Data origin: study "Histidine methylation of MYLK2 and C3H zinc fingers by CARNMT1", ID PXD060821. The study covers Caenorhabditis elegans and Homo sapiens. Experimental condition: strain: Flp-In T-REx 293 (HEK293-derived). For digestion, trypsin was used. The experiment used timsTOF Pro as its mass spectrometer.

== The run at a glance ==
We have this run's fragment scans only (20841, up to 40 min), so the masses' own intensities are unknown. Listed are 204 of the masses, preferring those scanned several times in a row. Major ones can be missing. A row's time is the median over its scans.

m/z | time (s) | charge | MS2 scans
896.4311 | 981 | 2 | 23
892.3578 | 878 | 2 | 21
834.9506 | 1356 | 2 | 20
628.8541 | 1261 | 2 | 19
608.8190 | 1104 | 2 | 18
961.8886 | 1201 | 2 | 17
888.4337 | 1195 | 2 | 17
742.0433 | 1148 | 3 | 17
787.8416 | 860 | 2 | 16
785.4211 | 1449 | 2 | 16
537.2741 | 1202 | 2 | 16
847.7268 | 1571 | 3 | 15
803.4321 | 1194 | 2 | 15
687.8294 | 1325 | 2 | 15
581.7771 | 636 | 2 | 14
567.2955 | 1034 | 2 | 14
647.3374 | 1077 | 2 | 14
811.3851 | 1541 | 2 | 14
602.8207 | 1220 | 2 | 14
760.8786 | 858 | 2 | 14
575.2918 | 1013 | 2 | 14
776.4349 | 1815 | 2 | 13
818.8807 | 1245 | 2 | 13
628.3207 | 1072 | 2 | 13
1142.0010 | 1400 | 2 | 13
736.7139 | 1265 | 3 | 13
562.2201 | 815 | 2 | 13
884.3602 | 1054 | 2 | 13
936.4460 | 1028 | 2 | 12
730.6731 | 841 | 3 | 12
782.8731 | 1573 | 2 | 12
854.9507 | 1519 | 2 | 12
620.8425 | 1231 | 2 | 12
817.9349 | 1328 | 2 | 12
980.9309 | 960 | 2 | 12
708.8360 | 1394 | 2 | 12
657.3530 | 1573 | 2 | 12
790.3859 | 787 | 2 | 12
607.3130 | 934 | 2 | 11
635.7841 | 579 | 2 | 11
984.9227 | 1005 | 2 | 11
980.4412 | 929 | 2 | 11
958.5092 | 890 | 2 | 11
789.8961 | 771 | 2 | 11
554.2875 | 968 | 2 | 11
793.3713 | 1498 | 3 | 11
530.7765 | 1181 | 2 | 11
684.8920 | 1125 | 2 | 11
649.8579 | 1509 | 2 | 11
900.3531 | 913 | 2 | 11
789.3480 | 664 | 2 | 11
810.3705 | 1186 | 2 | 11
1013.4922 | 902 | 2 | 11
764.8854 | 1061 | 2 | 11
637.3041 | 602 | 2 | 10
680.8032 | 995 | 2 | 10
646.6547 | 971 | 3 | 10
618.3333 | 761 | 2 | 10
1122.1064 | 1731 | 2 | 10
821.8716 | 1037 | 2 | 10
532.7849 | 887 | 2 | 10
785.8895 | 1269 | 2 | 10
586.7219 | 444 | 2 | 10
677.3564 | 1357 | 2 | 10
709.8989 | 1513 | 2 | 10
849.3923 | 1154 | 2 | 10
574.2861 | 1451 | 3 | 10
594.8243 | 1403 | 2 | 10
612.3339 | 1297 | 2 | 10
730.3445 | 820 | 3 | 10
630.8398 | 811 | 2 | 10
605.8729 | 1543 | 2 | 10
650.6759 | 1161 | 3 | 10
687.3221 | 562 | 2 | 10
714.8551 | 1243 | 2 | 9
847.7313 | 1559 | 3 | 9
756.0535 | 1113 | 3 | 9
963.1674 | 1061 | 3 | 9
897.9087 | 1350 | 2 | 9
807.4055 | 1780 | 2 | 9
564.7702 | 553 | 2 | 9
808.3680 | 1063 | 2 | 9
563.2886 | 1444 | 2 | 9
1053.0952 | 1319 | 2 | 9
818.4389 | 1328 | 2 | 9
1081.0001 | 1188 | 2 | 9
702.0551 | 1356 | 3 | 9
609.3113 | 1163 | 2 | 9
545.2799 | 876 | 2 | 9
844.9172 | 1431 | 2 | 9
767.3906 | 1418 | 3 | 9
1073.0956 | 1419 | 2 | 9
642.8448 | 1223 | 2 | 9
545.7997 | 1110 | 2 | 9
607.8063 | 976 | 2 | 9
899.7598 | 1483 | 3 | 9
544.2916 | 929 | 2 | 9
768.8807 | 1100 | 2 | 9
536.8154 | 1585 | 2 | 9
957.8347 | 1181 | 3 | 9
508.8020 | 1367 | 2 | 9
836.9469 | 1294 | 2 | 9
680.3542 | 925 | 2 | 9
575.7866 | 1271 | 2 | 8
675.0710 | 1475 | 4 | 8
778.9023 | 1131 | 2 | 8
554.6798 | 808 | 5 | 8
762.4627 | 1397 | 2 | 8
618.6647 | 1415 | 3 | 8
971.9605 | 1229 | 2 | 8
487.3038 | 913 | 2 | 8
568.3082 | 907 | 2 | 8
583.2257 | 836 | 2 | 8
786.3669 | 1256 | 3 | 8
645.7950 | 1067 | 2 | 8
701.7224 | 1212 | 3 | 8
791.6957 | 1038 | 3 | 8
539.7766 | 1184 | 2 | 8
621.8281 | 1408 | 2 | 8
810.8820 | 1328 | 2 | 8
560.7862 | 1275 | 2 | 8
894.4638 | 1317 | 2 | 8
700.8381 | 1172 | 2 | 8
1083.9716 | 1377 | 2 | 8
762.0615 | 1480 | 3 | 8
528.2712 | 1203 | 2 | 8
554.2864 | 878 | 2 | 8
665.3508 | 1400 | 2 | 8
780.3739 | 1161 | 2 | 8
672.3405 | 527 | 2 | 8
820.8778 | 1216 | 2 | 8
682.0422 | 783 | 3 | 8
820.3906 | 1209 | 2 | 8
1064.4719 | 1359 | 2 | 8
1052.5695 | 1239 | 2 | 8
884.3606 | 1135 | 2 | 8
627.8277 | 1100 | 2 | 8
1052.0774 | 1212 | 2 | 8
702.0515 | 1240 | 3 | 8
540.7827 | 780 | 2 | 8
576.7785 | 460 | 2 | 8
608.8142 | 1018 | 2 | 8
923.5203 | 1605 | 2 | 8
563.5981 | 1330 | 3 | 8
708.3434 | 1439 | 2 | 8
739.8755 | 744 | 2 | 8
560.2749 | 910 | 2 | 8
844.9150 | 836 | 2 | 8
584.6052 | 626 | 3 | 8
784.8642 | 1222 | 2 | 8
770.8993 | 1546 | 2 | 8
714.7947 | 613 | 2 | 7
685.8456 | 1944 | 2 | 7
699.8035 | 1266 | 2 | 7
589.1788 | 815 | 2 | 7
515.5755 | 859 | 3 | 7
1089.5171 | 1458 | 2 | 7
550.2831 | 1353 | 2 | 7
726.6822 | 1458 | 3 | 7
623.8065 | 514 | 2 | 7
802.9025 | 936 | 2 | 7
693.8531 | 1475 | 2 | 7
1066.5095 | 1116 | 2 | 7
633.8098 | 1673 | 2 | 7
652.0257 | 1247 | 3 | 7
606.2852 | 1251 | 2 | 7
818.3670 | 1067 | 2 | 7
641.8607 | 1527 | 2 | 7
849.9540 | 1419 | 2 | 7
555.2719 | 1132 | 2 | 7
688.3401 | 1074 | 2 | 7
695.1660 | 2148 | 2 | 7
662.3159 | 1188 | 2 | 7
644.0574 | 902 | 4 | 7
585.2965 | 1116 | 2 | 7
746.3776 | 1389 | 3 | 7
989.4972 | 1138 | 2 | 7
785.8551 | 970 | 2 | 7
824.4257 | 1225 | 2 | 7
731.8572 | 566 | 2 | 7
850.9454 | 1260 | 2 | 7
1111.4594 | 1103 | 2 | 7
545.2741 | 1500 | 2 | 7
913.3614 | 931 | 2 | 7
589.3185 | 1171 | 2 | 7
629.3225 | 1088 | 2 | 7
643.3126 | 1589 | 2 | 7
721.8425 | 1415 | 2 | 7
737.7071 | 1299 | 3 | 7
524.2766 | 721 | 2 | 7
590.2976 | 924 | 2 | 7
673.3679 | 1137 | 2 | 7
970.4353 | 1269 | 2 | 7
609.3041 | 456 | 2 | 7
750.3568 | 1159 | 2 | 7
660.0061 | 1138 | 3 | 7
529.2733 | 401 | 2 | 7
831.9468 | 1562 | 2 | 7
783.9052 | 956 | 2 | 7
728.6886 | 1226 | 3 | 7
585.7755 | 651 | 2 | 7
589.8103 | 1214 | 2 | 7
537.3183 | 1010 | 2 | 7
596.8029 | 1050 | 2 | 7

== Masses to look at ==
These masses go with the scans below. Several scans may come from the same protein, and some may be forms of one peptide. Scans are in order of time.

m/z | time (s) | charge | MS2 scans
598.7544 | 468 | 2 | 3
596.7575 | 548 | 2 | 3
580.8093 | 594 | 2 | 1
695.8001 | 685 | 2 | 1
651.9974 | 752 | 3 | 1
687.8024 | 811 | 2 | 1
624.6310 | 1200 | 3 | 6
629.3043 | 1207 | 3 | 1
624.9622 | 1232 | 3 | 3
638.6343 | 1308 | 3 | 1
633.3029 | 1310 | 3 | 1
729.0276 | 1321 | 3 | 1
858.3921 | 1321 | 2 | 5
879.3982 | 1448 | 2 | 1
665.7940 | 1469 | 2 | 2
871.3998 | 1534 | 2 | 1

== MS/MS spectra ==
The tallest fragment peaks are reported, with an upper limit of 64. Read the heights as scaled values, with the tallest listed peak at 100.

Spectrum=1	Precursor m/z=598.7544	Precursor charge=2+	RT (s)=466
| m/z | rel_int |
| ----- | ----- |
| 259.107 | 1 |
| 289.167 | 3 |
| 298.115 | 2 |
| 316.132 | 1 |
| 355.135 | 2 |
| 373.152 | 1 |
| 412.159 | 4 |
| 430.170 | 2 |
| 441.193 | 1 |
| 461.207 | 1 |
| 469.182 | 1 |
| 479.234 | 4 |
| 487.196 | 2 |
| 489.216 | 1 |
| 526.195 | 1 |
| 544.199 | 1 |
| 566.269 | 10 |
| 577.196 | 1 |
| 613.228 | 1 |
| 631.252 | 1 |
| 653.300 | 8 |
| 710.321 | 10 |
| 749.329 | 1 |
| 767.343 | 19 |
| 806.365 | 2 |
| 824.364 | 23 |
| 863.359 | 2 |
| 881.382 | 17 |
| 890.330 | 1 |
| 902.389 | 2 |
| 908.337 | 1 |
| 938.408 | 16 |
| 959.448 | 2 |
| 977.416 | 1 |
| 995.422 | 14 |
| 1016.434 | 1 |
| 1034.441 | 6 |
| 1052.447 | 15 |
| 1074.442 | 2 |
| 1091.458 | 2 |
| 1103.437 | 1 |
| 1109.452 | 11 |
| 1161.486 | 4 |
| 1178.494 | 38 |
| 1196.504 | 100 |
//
Likeliest peptide: SGGGGGGGGSSW(kyn)GGR (fairly high)
From: Heterogeneous nuclear ribonucleoprotein A0 (HNRNPA0, Q13151, Homo sapiens)
Interpreted peaks: parent (1196.504), y(9) (824.364), y(8) (767.343), y(10) (881.382), y(11) (938.408), y(13) (1052.447), y(12) (995.422), y(14) (1109.452), y(7) (710.321), y(5) (566.269), y(6) (653.300), y(13)-H2O (1034.441), b(7)-H2O (412.159), y(4) (479.234), y(3) (289.167), y(9)-H2O (806.365), b(8) (487.196), b(7) (430.170), b(5)-H2O (298.115), y(14)-H2O (1091.458), y(10)-H2O (863.359), b(6)-H2O (355.135), b(12) (908.337), b(8)-H2O (469.182), b(12)-H2O (890.330), y(8)-H2O (749.329), b(6) (373.152), b(4) (259.107), b(10)-H2O (613.228), b(10) (631.252), y(12)-H2O (977.416), b(9)-H2O (526.195), y(12)-H2O 2+ (489.216), y(10) 2+ (441.193)

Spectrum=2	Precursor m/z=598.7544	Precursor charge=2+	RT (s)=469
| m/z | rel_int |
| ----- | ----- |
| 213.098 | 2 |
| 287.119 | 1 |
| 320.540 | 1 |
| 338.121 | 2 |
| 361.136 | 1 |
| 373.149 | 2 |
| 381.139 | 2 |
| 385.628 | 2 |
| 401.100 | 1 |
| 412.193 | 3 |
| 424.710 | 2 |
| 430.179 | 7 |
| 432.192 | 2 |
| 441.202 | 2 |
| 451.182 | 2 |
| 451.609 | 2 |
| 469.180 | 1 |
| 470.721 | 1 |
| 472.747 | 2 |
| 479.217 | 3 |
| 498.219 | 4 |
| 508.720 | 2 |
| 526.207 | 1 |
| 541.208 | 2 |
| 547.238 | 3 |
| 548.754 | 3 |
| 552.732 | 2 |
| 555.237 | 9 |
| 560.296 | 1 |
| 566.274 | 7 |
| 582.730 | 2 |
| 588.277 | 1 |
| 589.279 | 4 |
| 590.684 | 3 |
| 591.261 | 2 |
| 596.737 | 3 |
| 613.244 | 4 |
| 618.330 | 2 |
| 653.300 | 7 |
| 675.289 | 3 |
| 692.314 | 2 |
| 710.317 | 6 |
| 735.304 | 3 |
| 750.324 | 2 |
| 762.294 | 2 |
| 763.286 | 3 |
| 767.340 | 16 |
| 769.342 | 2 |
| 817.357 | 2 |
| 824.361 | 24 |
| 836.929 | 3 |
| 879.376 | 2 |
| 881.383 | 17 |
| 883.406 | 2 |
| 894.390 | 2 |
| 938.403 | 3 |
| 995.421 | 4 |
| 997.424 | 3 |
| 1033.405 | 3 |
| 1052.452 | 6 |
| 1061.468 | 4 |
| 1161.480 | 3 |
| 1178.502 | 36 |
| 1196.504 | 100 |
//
Same precursor as scan 1 and at about the same time. Shared peaks include scan 1's y(7), y(8), y(9), y(10), y(10) 2+, y(11), y(12) and y(13).
Likeliest peptide: SGGGGGGGGSSW(kyn)GGR (fairly high)
From: Heterogeneous nuclear ribonucleoprotein A0 (HNRNPA0, Q13151, Homo sapiens)
Interpreted peaks: parent (1196.504), y(9) (824.361), y(10) (881.383), y(8) (767.340), y(14) 2+ (555.237), y(5) (566.274), y(6) (653.300), y(7) (710.317), y(13) (1052.452), y(12) (995.421), y(12) 2+ (498.219), y(11) (938.403), b(6) (373.149), y(8)-NH3 (750.324), y(10)-H2O 2+ (432.192), y(10) 2+ (441.202), y(7)-H2O (692.314), b(8)-H2O (469.180), b(9)-H2O (526.207)

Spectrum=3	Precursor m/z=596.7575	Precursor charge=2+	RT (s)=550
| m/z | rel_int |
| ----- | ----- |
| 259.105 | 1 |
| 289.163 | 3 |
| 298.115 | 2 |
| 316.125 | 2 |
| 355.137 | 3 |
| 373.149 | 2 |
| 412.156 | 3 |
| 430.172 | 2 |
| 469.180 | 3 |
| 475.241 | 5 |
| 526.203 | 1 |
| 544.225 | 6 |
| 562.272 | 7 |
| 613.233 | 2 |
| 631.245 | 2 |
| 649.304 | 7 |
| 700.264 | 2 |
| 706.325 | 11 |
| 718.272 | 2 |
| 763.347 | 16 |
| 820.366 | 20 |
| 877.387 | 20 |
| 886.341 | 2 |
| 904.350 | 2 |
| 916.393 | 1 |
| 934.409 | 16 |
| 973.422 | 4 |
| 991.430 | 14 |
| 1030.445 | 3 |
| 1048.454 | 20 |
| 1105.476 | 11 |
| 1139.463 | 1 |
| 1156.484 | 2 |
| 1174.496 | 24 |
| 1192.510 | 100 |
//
Relative to scan 1, the neutral mass is about 3.99 Da lighter. The peaks in common include scan 1's b(4), b(6), b(7), b(10) and y(3). Shifted by that mass: scan 1's b(12) to 904.350, y(4) to 475.241, y(5) to 562.272, y(6) to 649.304, y(7) to 706.325.
Likeliest peptide: SGGGGGGGGSSWGGR (high)
From: Heterogeneous nuclear ribonucleoprotein A0 (HNRNPA0, Q13151, Homo sapiens)
Interpreted peaks: parent (1192.510), y(9) (820.366), y(13) (1048.454), y(10) (877.387), y(11) (934.409), y(8) (763.347), y(12) (991.430), y(7) (706.325), y(14) (1105.476), y(6) (649.304), y(5) (562.272), y(4) (475.241), y(12)-H2O (973.422), y(3) (289.163), y(13)-H2O (1030.445), b(7)-H2O (412.156), b(6)-H2O (355.137), b(8)-H2O (469.180), b(10) (631.245), b(12)-H2O (886.341), b(12) (904.350), b(5) (316.125), b(11)-H2O (700.264), b(7) (430.172), b(10)-H2O (613.233), b(6) (373.149), b(11) (718.272), b(5)-H2O (298.115), y(11)-H2O (916.393), b(9)-H2O (526.203), b(4) (259.105)

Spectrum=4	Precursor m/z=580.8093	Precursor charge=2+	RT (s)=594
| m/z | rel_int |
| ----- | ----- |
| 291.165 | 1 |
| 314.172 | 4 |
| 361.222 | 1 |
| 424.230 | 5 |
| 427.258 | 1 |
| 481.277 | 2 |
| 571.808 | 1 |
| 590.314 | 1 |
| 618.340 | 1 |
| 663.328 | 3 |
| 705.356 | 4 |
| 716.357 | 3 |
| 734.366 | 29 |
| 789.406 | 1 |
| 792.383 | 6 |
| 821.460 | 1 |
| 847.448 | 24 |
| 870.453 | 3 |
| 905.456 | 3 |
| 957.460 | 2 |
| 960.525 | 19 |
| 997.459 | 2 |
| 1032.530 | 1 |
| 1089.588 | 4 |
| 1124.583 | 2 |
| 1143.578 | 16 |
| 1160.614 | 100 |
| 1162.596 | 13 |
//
Likeliest peptide: AEIIADKQ(deam)SGK (fairly high)
From: Heterogeneous nuclear ribonucleoprotein A0 (HNRNPA0, Q13151, Homo sapiens)
Interpreted peaks: parent (1160.614), y(7) (734.366), y(8) (847.448), y(9) (960.525), y(8) 2+ (424.230), y(10) (1089.588), b(3) (314.172), y(7)-H2O (716.357), b(8) (870.453), y(6) (663.328), b(4) (427.258), y(3) (291.165), parent-H2O 2+ (571.808)

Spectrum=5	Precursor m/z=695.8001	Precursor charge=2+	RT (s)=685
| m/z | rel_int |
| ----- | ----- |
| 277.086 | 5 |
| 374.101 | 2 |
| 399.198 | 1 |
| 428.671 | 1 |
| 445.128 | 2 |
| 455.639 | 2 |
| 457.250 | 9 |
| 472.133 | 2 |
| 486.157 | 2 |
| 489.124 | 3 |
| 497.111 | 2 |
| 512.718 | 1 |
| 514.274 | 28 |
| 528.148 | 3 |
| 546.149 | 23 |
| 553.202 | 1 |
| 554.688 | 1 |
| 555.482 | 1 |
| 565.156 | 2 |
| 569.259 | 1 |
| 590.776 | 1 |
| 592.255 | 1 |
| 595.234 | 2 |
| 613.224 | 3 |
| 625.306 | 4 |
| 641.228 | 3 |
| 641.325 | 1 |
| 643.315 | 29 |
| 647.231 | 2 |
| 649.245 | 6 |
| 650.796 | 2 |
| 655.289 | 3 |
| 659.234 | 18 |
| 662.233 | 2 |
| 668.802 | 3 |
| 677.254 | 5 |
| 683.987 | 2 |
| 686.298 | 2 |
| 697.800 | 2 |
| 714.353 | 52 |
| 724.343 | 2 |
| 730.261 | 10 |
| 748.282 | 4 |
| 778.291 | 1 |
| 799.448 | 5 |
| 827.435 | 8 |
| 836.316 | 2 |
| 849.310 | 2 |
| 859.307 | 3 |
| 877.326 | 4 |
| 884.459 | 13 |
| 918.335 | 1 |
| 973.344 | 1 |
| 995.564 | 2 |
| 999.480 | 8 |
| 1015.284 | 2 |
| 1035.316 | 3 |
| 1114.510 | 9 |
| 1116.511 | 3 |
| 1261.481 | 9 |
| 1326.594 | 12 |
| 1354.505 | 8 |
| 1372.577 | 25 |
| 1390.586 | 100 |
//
Likeliest peptide: EM(ox)DDGLAEGGPQR (high)
From: Protein lin-37 homolog (LIN37, Q96GY3, Homo sapiens)
Interpreted peaks: parent (1390.586), y(7) (714.353), y(6) (643.315), y(5) (514.274), b(5)-H2O (546.149), b(6)-H2O (659.234), y(9) (884.459), y(11) (1114.510), y(4) (457.250), y(8) (827.435), y(10) (999.480), b(2) (277.086), b(6) (677.254), b(8) (877.326), b(7) (748.282), y(6)-H2O (625.306), b(4)-H2O (489.124), b(8)-H2O (859.307), b(3)-H2O (374.101)

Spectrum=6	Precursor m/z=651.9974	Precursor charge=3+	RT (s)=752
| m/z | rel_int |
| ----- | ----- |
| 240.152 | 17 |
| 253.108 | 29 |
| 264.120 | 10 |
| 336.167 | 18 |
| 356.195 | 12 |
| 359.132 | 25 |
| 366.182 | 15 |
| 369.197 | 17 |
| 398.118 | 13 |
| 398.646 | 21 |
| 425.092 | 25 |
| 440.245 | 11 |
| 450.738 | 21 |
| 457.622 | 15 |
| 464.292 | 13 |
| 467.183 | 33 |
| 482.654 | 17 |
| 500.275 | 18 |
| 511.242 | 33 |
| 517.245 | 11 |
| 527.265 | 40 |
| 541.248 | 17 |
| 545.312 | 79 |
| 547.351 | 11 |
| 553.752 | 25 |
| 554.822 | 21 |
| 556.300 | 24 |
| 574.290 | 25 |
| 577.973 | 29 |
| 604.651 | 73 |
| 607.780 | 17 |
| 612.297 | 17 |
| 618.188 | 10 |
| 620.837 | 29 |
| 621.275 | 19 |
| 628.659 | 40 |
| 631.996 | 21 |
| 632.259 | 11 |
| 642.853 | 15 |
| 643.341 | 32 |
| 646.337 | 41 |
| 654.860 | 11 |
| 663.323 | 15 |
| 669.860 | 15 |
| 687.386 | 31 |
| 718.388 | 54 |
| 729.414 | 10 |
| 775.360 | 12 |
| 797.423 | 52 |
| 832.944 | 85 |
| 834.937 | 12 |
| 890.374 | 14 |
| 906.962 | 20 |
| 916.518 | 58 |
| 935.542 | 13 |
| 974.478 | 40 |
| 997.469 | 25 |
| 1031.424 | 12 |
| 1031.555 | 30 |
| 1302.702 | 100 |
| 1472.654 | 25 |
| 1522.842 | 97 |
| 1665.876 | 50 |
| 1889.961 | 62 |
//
Likeliest peptide: AAM(ox)AASPHAVDGNTVELKR (fairly high)
From: Heterogeneous nuclear ribonucleoprotein A0 (HNRNPA0, Q13151, Homo sapiens)
Interpreted peaks: y(16) 2+ (832.944), y(8) (916.518), y(13) 2+ (718.388), y(15) 2+ (797.423), b(11)-CH4SO (974.478), y(9) (1031.555), y(12) 2+ (669.860)

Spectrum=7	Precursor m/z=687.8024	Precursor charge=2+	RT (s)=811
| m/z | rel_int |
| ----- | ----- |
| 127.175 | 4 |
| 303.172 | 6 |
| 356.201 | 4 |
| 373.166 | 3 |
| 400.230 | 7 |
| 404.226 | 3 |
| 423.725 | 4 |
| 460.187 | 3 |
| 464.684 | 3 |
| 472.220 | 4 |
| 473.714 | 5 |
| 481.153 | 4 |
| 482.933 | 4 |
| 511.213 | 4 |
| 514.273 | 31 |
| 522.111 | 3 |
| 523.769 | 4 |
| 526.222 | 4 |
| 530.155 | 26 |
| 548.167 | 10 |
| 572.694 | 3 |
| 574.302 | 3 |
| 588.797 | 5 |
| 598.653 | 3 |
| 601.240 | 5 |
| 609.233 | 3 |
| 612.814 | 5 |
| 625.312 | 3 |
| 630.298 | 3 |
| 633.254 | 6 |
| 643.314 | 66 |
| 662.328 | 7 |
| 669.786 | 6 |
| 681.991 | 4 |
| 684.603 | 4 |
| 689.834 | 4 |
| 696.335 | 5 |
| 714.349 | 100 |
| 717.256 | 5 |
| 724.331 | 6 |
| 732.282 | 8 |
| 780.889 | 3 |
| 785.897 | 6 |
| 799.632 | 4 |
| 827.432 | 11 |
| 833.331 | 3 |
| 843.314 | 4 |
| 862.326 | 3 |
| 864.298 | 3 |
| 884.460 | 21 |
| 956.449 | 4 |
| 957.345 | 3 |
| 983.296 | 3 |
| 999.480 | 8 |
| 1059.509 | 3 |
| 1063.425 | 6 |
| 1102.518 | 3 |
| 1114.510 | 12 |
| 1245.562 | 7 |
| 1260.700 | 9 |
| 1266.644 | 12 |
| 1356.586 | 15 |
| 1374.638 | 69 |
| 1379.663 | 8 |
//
Against scan 5, the neutral mass is about 16.00 Da lighter. Recurring here: that scan's y(5), y(6), y(7), y(8), y(9), y(10) and y(11). Shifted by that mass: scan 5's b(7) to 732.282.
Likeliest peptide: EMDDGLAEGGPQR (high)
From: Protein lin-37 homolog (LIN37, Q96GY3, Homo sapiens)
Interpreted peaks: y(7) (714.349), y(6) (643.314), y(5) (514.273), b(5)-H2O (530.155), y(9) (884.460), y(11) (1114.510), y(8) (827.432), b(5) (548.167), y(10) (999.480), b(7) (732.282), y(3) (400.230), y(12) (1245.562), y(2) (303.172), y(7)-H2O (696.335), b(8)-H2O (843.314), b(10)-H2O (957.345), y(6)-H2O (625.312)

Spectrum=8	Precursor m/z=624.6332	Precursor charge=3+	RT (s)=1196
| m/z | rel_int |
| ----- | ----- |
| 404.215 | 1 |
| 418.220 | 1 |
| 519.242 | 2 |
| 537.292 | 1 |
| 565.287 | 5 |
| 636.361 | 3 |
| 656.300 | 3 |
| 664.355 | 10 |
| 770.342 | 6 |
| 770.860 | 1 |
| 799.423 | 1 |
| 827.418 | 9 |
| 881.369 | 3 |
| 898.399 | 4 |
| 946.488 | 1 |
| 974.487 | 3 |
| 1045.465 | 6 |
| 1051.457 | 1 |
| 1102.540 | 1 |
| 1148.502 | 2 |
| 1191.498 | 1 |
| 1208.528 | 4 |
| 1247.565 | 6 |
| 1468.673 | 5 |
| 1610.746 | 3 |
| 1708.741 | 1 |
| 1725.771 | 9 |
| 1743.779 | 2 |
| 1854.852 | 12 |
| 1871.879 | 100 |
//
Likeliest peptide: RGFGFVYFQNHDAADK (high)
From: Heterogeneous nuclear ribonucleoprotein A0 (HNRNPA0, Q13151, Homo sapiens)
Interpreted peaks: parent (1871.879), b(6) (664.355), b(7) (827.418), b(15) (1725.771), y(7) (770.342), y(9) (1045.465), b(5) (565.287), b(12) (1468.673), y(8) (898.399), y(10) (1208.528), y(8)-NH3 (881.369), b(8) (974.487), y(6) (656.300), b(14) (1610.746), a(6) (636.361), y(5) (519.242), a(7) (799.423), b(15)-NH3 (1708.741), a(5) (537.292), b(9) (1102.540), y(4) (404.215), b(4) (418.220), a(8) (946.488), y(10)-NH3 (1191.498)

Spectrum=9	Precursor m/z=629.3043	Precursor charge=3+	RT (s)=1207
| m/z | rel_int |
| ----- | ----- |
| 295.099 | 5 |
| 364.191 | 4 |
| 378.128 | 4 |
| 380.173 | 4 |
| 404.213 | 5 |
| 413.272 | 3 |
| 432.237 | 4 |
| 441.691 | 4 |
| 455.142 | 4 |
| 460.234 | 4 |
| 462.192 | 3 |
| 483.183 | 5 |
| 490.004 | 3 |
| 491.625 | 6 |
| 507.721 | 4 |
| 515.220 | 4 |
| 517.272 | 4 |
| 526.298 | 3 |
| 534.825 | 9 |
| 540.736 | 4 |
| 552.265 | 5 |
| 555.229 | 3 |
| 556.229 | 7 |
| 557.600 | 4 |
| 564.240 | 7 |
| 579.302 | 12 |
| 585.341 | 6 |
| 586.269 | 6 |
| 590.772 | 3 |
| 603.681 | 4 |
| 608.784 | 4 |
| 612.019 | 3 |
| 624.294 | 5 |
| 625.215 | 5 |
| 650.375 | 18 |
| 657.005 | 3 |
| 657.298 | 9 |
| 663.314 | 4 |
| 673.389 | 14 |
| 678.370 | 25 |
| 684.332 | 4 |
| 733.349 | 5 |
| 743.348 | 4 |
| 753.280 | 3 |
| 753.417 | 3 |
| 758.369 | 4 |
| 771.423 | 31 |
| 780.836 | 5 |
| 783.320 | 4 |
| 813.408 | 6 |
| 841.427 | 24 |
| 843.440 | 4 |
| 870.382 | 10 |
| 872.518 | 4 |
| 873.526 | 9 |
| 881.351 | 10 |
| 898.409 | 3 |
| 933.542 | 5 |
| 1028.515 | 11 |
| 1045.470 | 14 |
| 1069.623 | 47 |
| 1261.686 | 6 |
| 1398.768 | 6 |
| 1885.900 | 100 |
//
Likeliest peptide: R(me)GFGFVYFQNHDAADK (very low)
From: Heterogeneous nuclear ribonucleoprotein A0 (HNRNPA0, Q13151, Homo sapiens), if the peptide is right
Interpreted peaks: parent (1885.900), b(6) (678.370), b(7) (841.427), a(6) (650.375), y(9) (1045.470), b(5) (579.302), y(4) (404.213), b(11) 2+ (684.332), b(4) (432.237), y(8) (898.409)

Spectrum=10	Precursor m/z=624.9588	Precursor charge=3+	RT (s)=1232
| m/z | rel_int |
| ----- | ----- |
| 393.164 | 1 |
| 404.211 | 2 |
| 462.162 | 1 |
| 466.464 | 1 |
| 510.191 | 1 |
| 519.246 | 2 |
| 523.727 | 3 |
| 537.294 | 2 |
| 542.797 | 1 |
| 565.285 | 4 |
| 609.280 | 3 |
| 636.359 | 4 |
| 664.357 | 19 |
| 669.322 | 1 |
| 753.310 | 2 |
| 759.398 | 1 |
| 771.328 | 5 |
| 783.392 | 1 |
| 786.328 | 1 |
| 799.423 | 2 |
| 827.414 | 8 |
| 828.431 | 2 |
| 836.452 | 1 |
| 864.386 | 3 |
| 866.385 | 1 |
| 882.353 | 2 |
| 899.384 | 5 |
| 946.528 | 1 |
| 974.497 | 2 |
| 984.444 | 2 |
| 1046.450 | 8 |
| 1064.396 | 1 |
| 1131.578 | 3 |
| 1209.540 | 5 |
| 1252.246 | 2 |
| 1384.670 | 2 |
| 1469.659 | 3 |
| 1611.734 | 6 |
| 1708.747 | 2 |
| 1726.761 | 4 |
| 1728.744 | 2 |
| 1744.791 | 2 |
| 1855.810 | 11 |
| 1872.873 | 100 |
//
Compared with scan 8, the neutral mass is about 0.98 Da heavier. Shared peaks include that scan's b(5), b(6), b(7), b(8), y(4) and y(5). Moved by the same mass: that scan's b(12) to 1469.659, b(14) to 1611.734, b(15) to 1726.761, y(7) to 771.328, y(8) to 899.384.
Likeliest peptide: RGFGFVYFQN(deam)HDAADK (high)
From: Heterogeneous nuclear ribonucleoprotein A0 (HNRNPA0, Q13151, Homo sapiens)
Interpreted peaks: parent (1872.873), b(6) (664.357), b(7) (827.414), y(9) (1046.450), b(14) (1611.734), y(7) (771.328), y(8) (899.384), y(10) (1209.540), a(6) (636.359), b(5) (565.285), b(15) (1726.761), b(12) (1469.659), y(9) 2+ (523.727), b(10) 2+ (609.280), a(7) (799.423), y(5) (519.246), b(8) (974.497), b(15)-H2O (1708.747), y(7)-H2O (753.310), y(8)-NH3 (882.353), y(4) (404.211), a(5) (537.294)

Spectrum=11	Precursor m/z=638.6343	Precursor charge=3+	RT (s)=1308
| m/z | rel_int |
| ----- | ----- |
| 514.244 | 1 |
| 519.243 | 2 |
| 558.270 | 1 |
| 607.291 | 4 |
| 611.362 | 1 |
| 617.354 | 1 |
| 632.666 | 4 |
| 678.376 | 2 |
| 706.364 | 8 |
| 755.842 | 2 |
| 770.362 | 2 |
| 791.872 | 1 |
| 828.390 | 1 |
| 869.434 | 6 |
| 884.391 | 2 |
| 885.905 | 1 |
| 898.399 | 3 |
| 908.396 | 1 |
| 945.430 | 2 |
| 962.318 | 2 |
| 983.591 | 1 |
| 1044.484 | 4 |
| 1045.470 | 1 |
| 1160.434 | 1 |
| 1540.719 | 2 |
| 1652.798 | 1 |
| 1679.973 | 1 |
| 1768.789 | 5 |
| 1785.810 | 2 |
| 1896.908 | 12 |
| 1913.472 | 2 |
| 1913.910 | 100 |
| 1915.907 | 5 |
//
Likeliest peptide: (ac)-RGFGFVYFQNHDAADK (very low)
From: Heterogeneous nuclear ribonucleoprotein A0 (HNRNPA0, Q13151, Homo sapiens), if the peptide is right
Interpreted peaks: b(6) (706.364), b(7) (869.434), b(5) (607.291), y(8) (898.399), b(15) 2+ (884.391), b(12) 2+ (755.842), y(5) (519.243), y(9) (1045.470)

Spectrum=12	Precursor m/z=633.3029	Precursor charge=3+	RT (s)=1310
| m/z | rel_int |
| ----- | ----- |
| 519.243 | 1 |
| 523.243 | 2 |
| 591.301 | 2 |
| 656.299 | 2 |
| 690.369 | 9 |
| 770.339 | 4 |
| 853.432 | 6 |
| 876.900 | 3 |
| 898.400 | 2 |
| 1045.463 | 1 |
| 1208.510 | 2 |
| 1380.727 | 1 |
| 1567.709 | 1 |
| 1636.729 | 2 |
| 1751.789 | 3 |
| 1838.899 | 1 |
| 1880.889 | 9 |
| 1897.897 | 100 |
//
Compared with scan 8, this peptide measures about 26.01 Da heavier. The peaks in common include scan 8's y(5), y(6), y(7), y(8), y(9) and y(10). Shifted by that mass: scan 8's b(5) to 591.301, b(6) to 690.369, b(7) to 853.432, b(15) to 1751.789.
Likeliest peptide: (+26)-RGFGFVYFQNHDAADK (medium)
From: Heterogeneous nuclear ribonucleoprotein A0 (HNRNPA0, Q13151, Homo sapiens), if the peptide is right
Interpreted peaks: parent (1897.897), b(6) (690.369), b(7) (853.432), y(7) (770.339), b(15) (1751.789), y(6) (656.299), y(8) (898.400), y(10) (1208.510), y(9) 2+ (523.243), b(5) (591.301), y(5) (519.243), y(9) (1045.463)

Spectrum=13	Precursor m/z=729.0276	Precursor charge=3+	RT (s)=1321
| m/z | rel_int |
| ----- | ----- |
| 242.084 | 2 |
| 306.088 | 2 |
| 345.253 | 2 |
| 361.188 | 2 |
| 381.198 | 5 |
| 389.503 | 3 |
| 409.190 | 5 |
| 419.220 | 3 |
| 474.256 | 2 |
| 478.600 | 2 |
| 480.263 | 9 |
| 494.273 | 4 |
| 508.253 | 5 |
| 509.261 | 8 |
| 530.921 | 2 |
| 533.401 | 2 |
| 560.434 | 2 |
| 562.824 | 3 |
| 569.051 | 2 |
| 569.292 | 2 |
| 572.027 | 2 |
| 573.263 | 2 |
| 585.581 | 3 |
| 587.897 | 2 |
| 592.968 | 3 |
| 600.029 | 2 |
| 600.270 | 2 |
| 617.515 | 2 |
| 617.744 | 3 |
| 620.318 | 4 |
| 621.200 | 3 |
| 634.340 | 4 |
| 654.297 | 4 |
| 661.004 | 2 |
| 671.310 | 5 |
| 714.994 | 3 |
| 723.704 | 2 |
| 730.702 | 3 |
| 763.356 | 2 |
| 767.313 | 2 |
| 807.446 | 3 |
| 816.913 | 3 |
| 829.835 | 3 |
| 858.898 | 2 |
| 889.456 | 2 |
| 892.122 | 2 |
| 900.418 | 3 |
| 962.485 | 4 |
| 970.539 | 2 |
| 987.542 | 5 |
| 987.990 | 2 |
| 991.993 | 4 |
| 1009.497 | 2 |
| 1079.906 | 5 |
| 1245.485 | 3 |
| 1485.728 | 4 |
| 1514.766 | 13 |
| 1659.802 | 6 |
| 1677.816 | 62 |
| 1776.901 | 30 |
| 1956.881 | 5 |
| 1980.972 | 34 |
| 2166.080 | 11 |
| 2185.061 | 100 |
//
Likeliest peptide: GFGFVYFQN(deam)HDAADKAAVVK (fairly high)
From: Heterogeneous nuclear ribonucleoprotein A0 (HNRNPA0, Q13151, Homo sapiens)
Interpreted peaks: parent (2185.061), y(15) (1677.816), y(18) (1980.972), y(16) (1776.901), y(14) (1514.766), y(15)-H2O (1659.802), y(10) (987.542), b(6) (671.310), b(5) (508.253), b(4) (409.190), y(17) 2+ (962.485), y(10) 2+ (494.273), y(12) 2+ (620.318), y(3) (345.253), y(10)-NH3 (970.539)

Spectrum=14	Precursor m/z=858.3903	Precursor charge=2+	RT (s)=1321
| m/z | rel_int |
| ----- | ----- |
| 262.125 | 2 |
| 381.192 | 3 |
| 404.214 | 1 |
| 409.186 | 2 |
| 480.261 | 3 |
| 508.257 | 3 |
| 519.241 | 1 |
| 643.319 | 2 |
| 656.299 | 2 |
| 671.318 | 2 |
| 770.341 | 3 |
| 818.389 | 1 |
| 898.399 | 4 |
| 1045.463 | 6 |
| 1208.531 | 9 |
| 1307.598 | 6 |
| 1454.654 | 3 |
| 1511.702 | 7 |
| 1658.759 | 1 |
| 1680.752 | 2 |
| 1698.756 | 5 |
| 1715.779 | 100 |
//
Compared with scan 8, this peptide measures about 156.11 Da lighter. The peaks in common include scan 8's y(4), y(5), y(6), y(7), y(8), y(9) and y(10). Moved by the same mass: that scan's b(5) to 409.186 (b(4) here), b(7) to 671.318 (b(6) here), b(8) to 818.389 (b(7) here), b(14) to 1454.654 (b(13) here).
Likeliest peptide: GFGFVYFQNHDAADK (high)
From: Heterogeneous nuclear ribonucleoprotein A0 (HNRNPA0, Q13151, Homo sapiens)
Interpreted peaks: parent (1715.779), y(10) (1208.531), y(13) (1511.702), y(9) (1045.463), y(11) (1307.598), y(8) (898.399), b(13) (1454.654), a(5) (480.261), y(7) (770.341), a(4) (381.192), b(5) (508.257), b(4) (409.186), b(6) (671.318), y(6) (656.299), a(6) (643.319), y(5) (519.241), y(4) (404.214), b(7) (818.389), y(14) (1658.759)

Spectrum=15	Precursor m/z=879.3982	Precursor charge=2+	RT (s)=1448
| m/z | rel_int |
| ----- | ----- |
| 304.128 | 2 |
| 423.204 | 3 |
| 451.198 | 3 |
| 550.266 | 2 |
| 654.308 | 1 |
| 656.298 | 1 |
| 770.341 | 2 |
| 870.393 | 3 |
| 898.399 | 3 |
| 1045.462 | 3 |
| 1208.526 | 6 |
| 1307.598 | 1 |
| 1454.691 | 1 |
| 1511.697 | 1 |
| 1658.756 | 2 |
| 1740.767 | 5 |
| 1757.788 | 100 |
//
Against scan 14, the neutral mass is about 42.02 Da heavier. Recurring here: that scan's y(6), y(7), y(8), y(9), y(10), y(11), y(13) and y(14). Shifted by that mass: that scan's b(4) to 451.198, b(5) to 550.266.
Likeliest peptide: (ac)-GFGFVYFQNHDAADK (fairly high)
From: Heterogeneous nuclear ribonucleoprotein A0 (HNRNPA0, Q13151, Homo sapiens)
Interpreted peaks: parent (1757.788), y(10) (1208.526), y(9) (1045.462), parent-H2O 2+ (870.393), y(8) (898.399), b(4) (451.198), a(4) (423.204), b(5) (550.266), y(7) (770.341), b(3) (304.128), y(14) (1658.756), y(13) (1511.697), y(11) (1307.598), y(6) (656.298), y(11) 2+ (654.308)

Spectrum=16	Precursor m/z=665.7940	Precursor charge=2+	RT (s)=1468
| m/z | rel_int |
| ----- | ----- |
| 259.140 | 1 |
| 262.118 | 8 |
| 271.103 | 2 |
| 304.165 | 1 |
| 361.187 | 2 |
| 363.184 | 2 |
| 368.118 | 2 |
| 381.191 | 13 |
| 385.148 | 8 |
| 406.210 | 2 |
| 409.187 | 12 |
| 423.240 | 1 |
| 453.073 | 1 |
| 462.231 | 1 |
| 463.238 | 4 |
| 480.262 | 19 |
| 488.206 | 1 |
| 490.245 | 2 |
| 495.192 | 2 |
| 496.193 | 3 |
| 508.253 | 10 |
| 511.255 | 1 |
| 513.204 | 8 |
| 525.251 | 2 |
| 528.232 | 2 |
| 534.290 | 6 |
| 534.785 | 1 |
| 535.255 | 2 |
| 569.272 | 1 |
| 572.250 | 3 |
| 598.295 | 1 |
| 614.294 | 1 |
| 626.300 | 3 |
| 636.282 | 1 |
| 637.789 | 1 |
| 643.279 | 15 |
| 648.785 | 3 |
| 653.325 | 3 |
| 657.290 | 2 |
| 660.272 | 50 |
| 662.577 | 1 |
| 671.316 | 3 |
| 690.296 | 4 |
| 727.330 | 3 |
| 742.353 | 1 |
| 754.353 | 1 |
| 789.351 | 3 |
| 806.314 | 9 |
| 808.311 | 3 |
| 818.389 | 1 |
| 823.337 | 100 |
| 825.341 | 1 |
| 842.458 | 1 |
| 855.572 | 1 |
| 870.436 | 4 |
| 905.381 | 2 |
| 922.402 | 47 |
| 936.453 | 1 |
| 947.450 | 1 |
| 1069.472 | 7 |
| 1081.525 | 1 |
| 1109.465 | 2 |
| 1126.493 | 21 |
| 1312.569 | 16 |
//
Compared with scan 14, the neutral mass is about 385.19 Da lighter. Shared peaks include scan 14's b(4), b(5), b(6) and b(7). Shifted by that mass: that scan's y(6) to 271.103 (y(2) here), y(7) to 385.148 (y(3) here), y(8) to 513.204 (y(4) here), y(9) to 660.272 (y(5) here), y(10) to 823.337 (y(6) here).
Likeliest peptide: GFGFVYFQNHD (high)
From: Heterogeneous nuclear ribonucleoprotein A0 (HNRNPA0, Q13151, Homo sapiens)
Interpreted peaks: y(6) (823.337), y(5) (660.272), y(7) (922.402), y(9) (1126.493), a(5) (480.262), a(4) (381.191), b(4) (409.187), b(5) (508.253), y(6)-NH3 (806.314), y(3) (385.148), b(3) (262.118), y(4) (513.204), y(8) (1069.472), b(6) (671.316), y(4)-H2O (495.192), y(9)-NH3 (1109.465), y(2) (271.103), y(7)-NH3 (905.381), y(3)-NH3 (368.118), b(5)-H2O (490.245), b(7) (818.389), int GFV (304.165)

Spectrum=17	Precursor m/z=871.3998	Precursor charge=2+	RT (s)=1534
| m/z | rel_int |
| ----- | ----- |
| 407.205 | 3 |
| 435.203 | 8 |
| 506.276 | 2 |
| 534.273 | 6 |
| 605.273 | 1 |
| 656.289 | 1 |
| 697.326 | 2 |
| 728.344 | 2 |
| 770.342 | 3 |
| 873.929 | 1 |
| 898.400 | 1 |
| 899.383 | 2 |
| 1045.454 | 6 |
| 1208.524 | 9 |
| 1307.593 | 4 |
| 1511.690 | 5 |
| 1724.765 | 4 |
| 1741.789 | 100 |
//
Against scan 14, the neutral mass is about 26.02 Da heavier. Recurring here: that scan's y(6), y(7), y(8), y(9), y(10), y(11) and y(13). Moved by the same mass: that scan's b(4) to 435.203, b(5) to 534.273, b(6) to 697.326.
Likeliest peptide: (+26)-GFGFVYFQNHDAADK (fairly high)
From: Heterogeneous nuclear ribonucleoprotein A0 (HNRNPA0, Q13151, Homo sapiens)
Interpreted peaks: parent (1741.789), y(10) (1208.524), b(4) (435.203), b(5) (534.273), y(9) (1045.454), y(13) (1511.690), y(11) (1307.593), a(4) (407.205), y(7) (770.342), a(5) (506.276), b(6) (697.326), y(8) (898.400), y(6) (656.289)

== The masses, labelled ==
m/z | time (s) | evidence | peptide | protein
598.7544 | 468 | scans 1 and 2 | SGGGGGGGGSSW(kyn)GGR | HNRNPA0
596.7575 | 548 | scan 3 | SGGGGGGGGSSWGGR | HNRNPA0
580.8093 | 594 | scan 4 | AEIIADKQ(deam)SGK | HNRNPA0
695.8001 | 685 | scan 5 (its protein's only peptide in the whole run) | EM(ox)DDGLAEGGPQR | LIN37 (rests on one peptide)
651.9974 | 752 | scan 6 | AAM(ox)AASPHAVDGNTVELKR | HNRNPA0
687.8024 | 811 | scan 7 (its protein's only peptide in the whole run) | EMDDGLAEGGPQR | LIN37 (rests on one peptide)
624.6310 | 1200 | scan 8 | RGFGFVYFQNHDAADK | HNRNPA0
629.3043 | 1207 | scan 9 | R(me)GFGFVYFQNHDAADK (only a guess) | HNRNPA0, if the peptide is right
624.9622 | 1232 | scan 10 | RGFGFVYFQN(deam)HDAADK | HNRNPA0
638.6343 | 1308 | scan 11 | (ac)-RGFGFVYFQNHDAADK (only a guess) | HNRNPA0, if the peptide is right
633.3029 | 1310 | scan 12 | (+26)-RGFGFVYFQNHDAADK (uncertain) | HNRNPA0, if the peptide is right
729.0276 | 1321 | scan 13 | GFGFVYFQN(deam)HDAADKAAVVK | HNRNPA0
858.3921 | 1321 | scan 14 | GFGFVYFQNHDAADK | HNRNPA0
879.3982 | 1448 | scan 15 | (ac)-GFGFVYFQNHDAADK | HNRNPA0
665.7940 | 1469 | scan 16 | GFGFVYFQNHD | HNRNPA0
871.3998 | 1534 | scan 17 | (+26)-GFGFVYFQNHDAADK | HNRNPA0

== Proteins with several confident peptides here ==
- Scans 1, 2, 3, 4, 6, 8, 10, 13, 14, 15, 16 and 17: 7 peptides of Heterogeneous nuclear ribonucleoprotein A0 (HNRNPA0, Q13151, Homo sapiens). These scans cover residues 63-81, 127-137, 139-159 and 270-284 of its 305 residues. Scans 9, 11 and 12 may belong here too.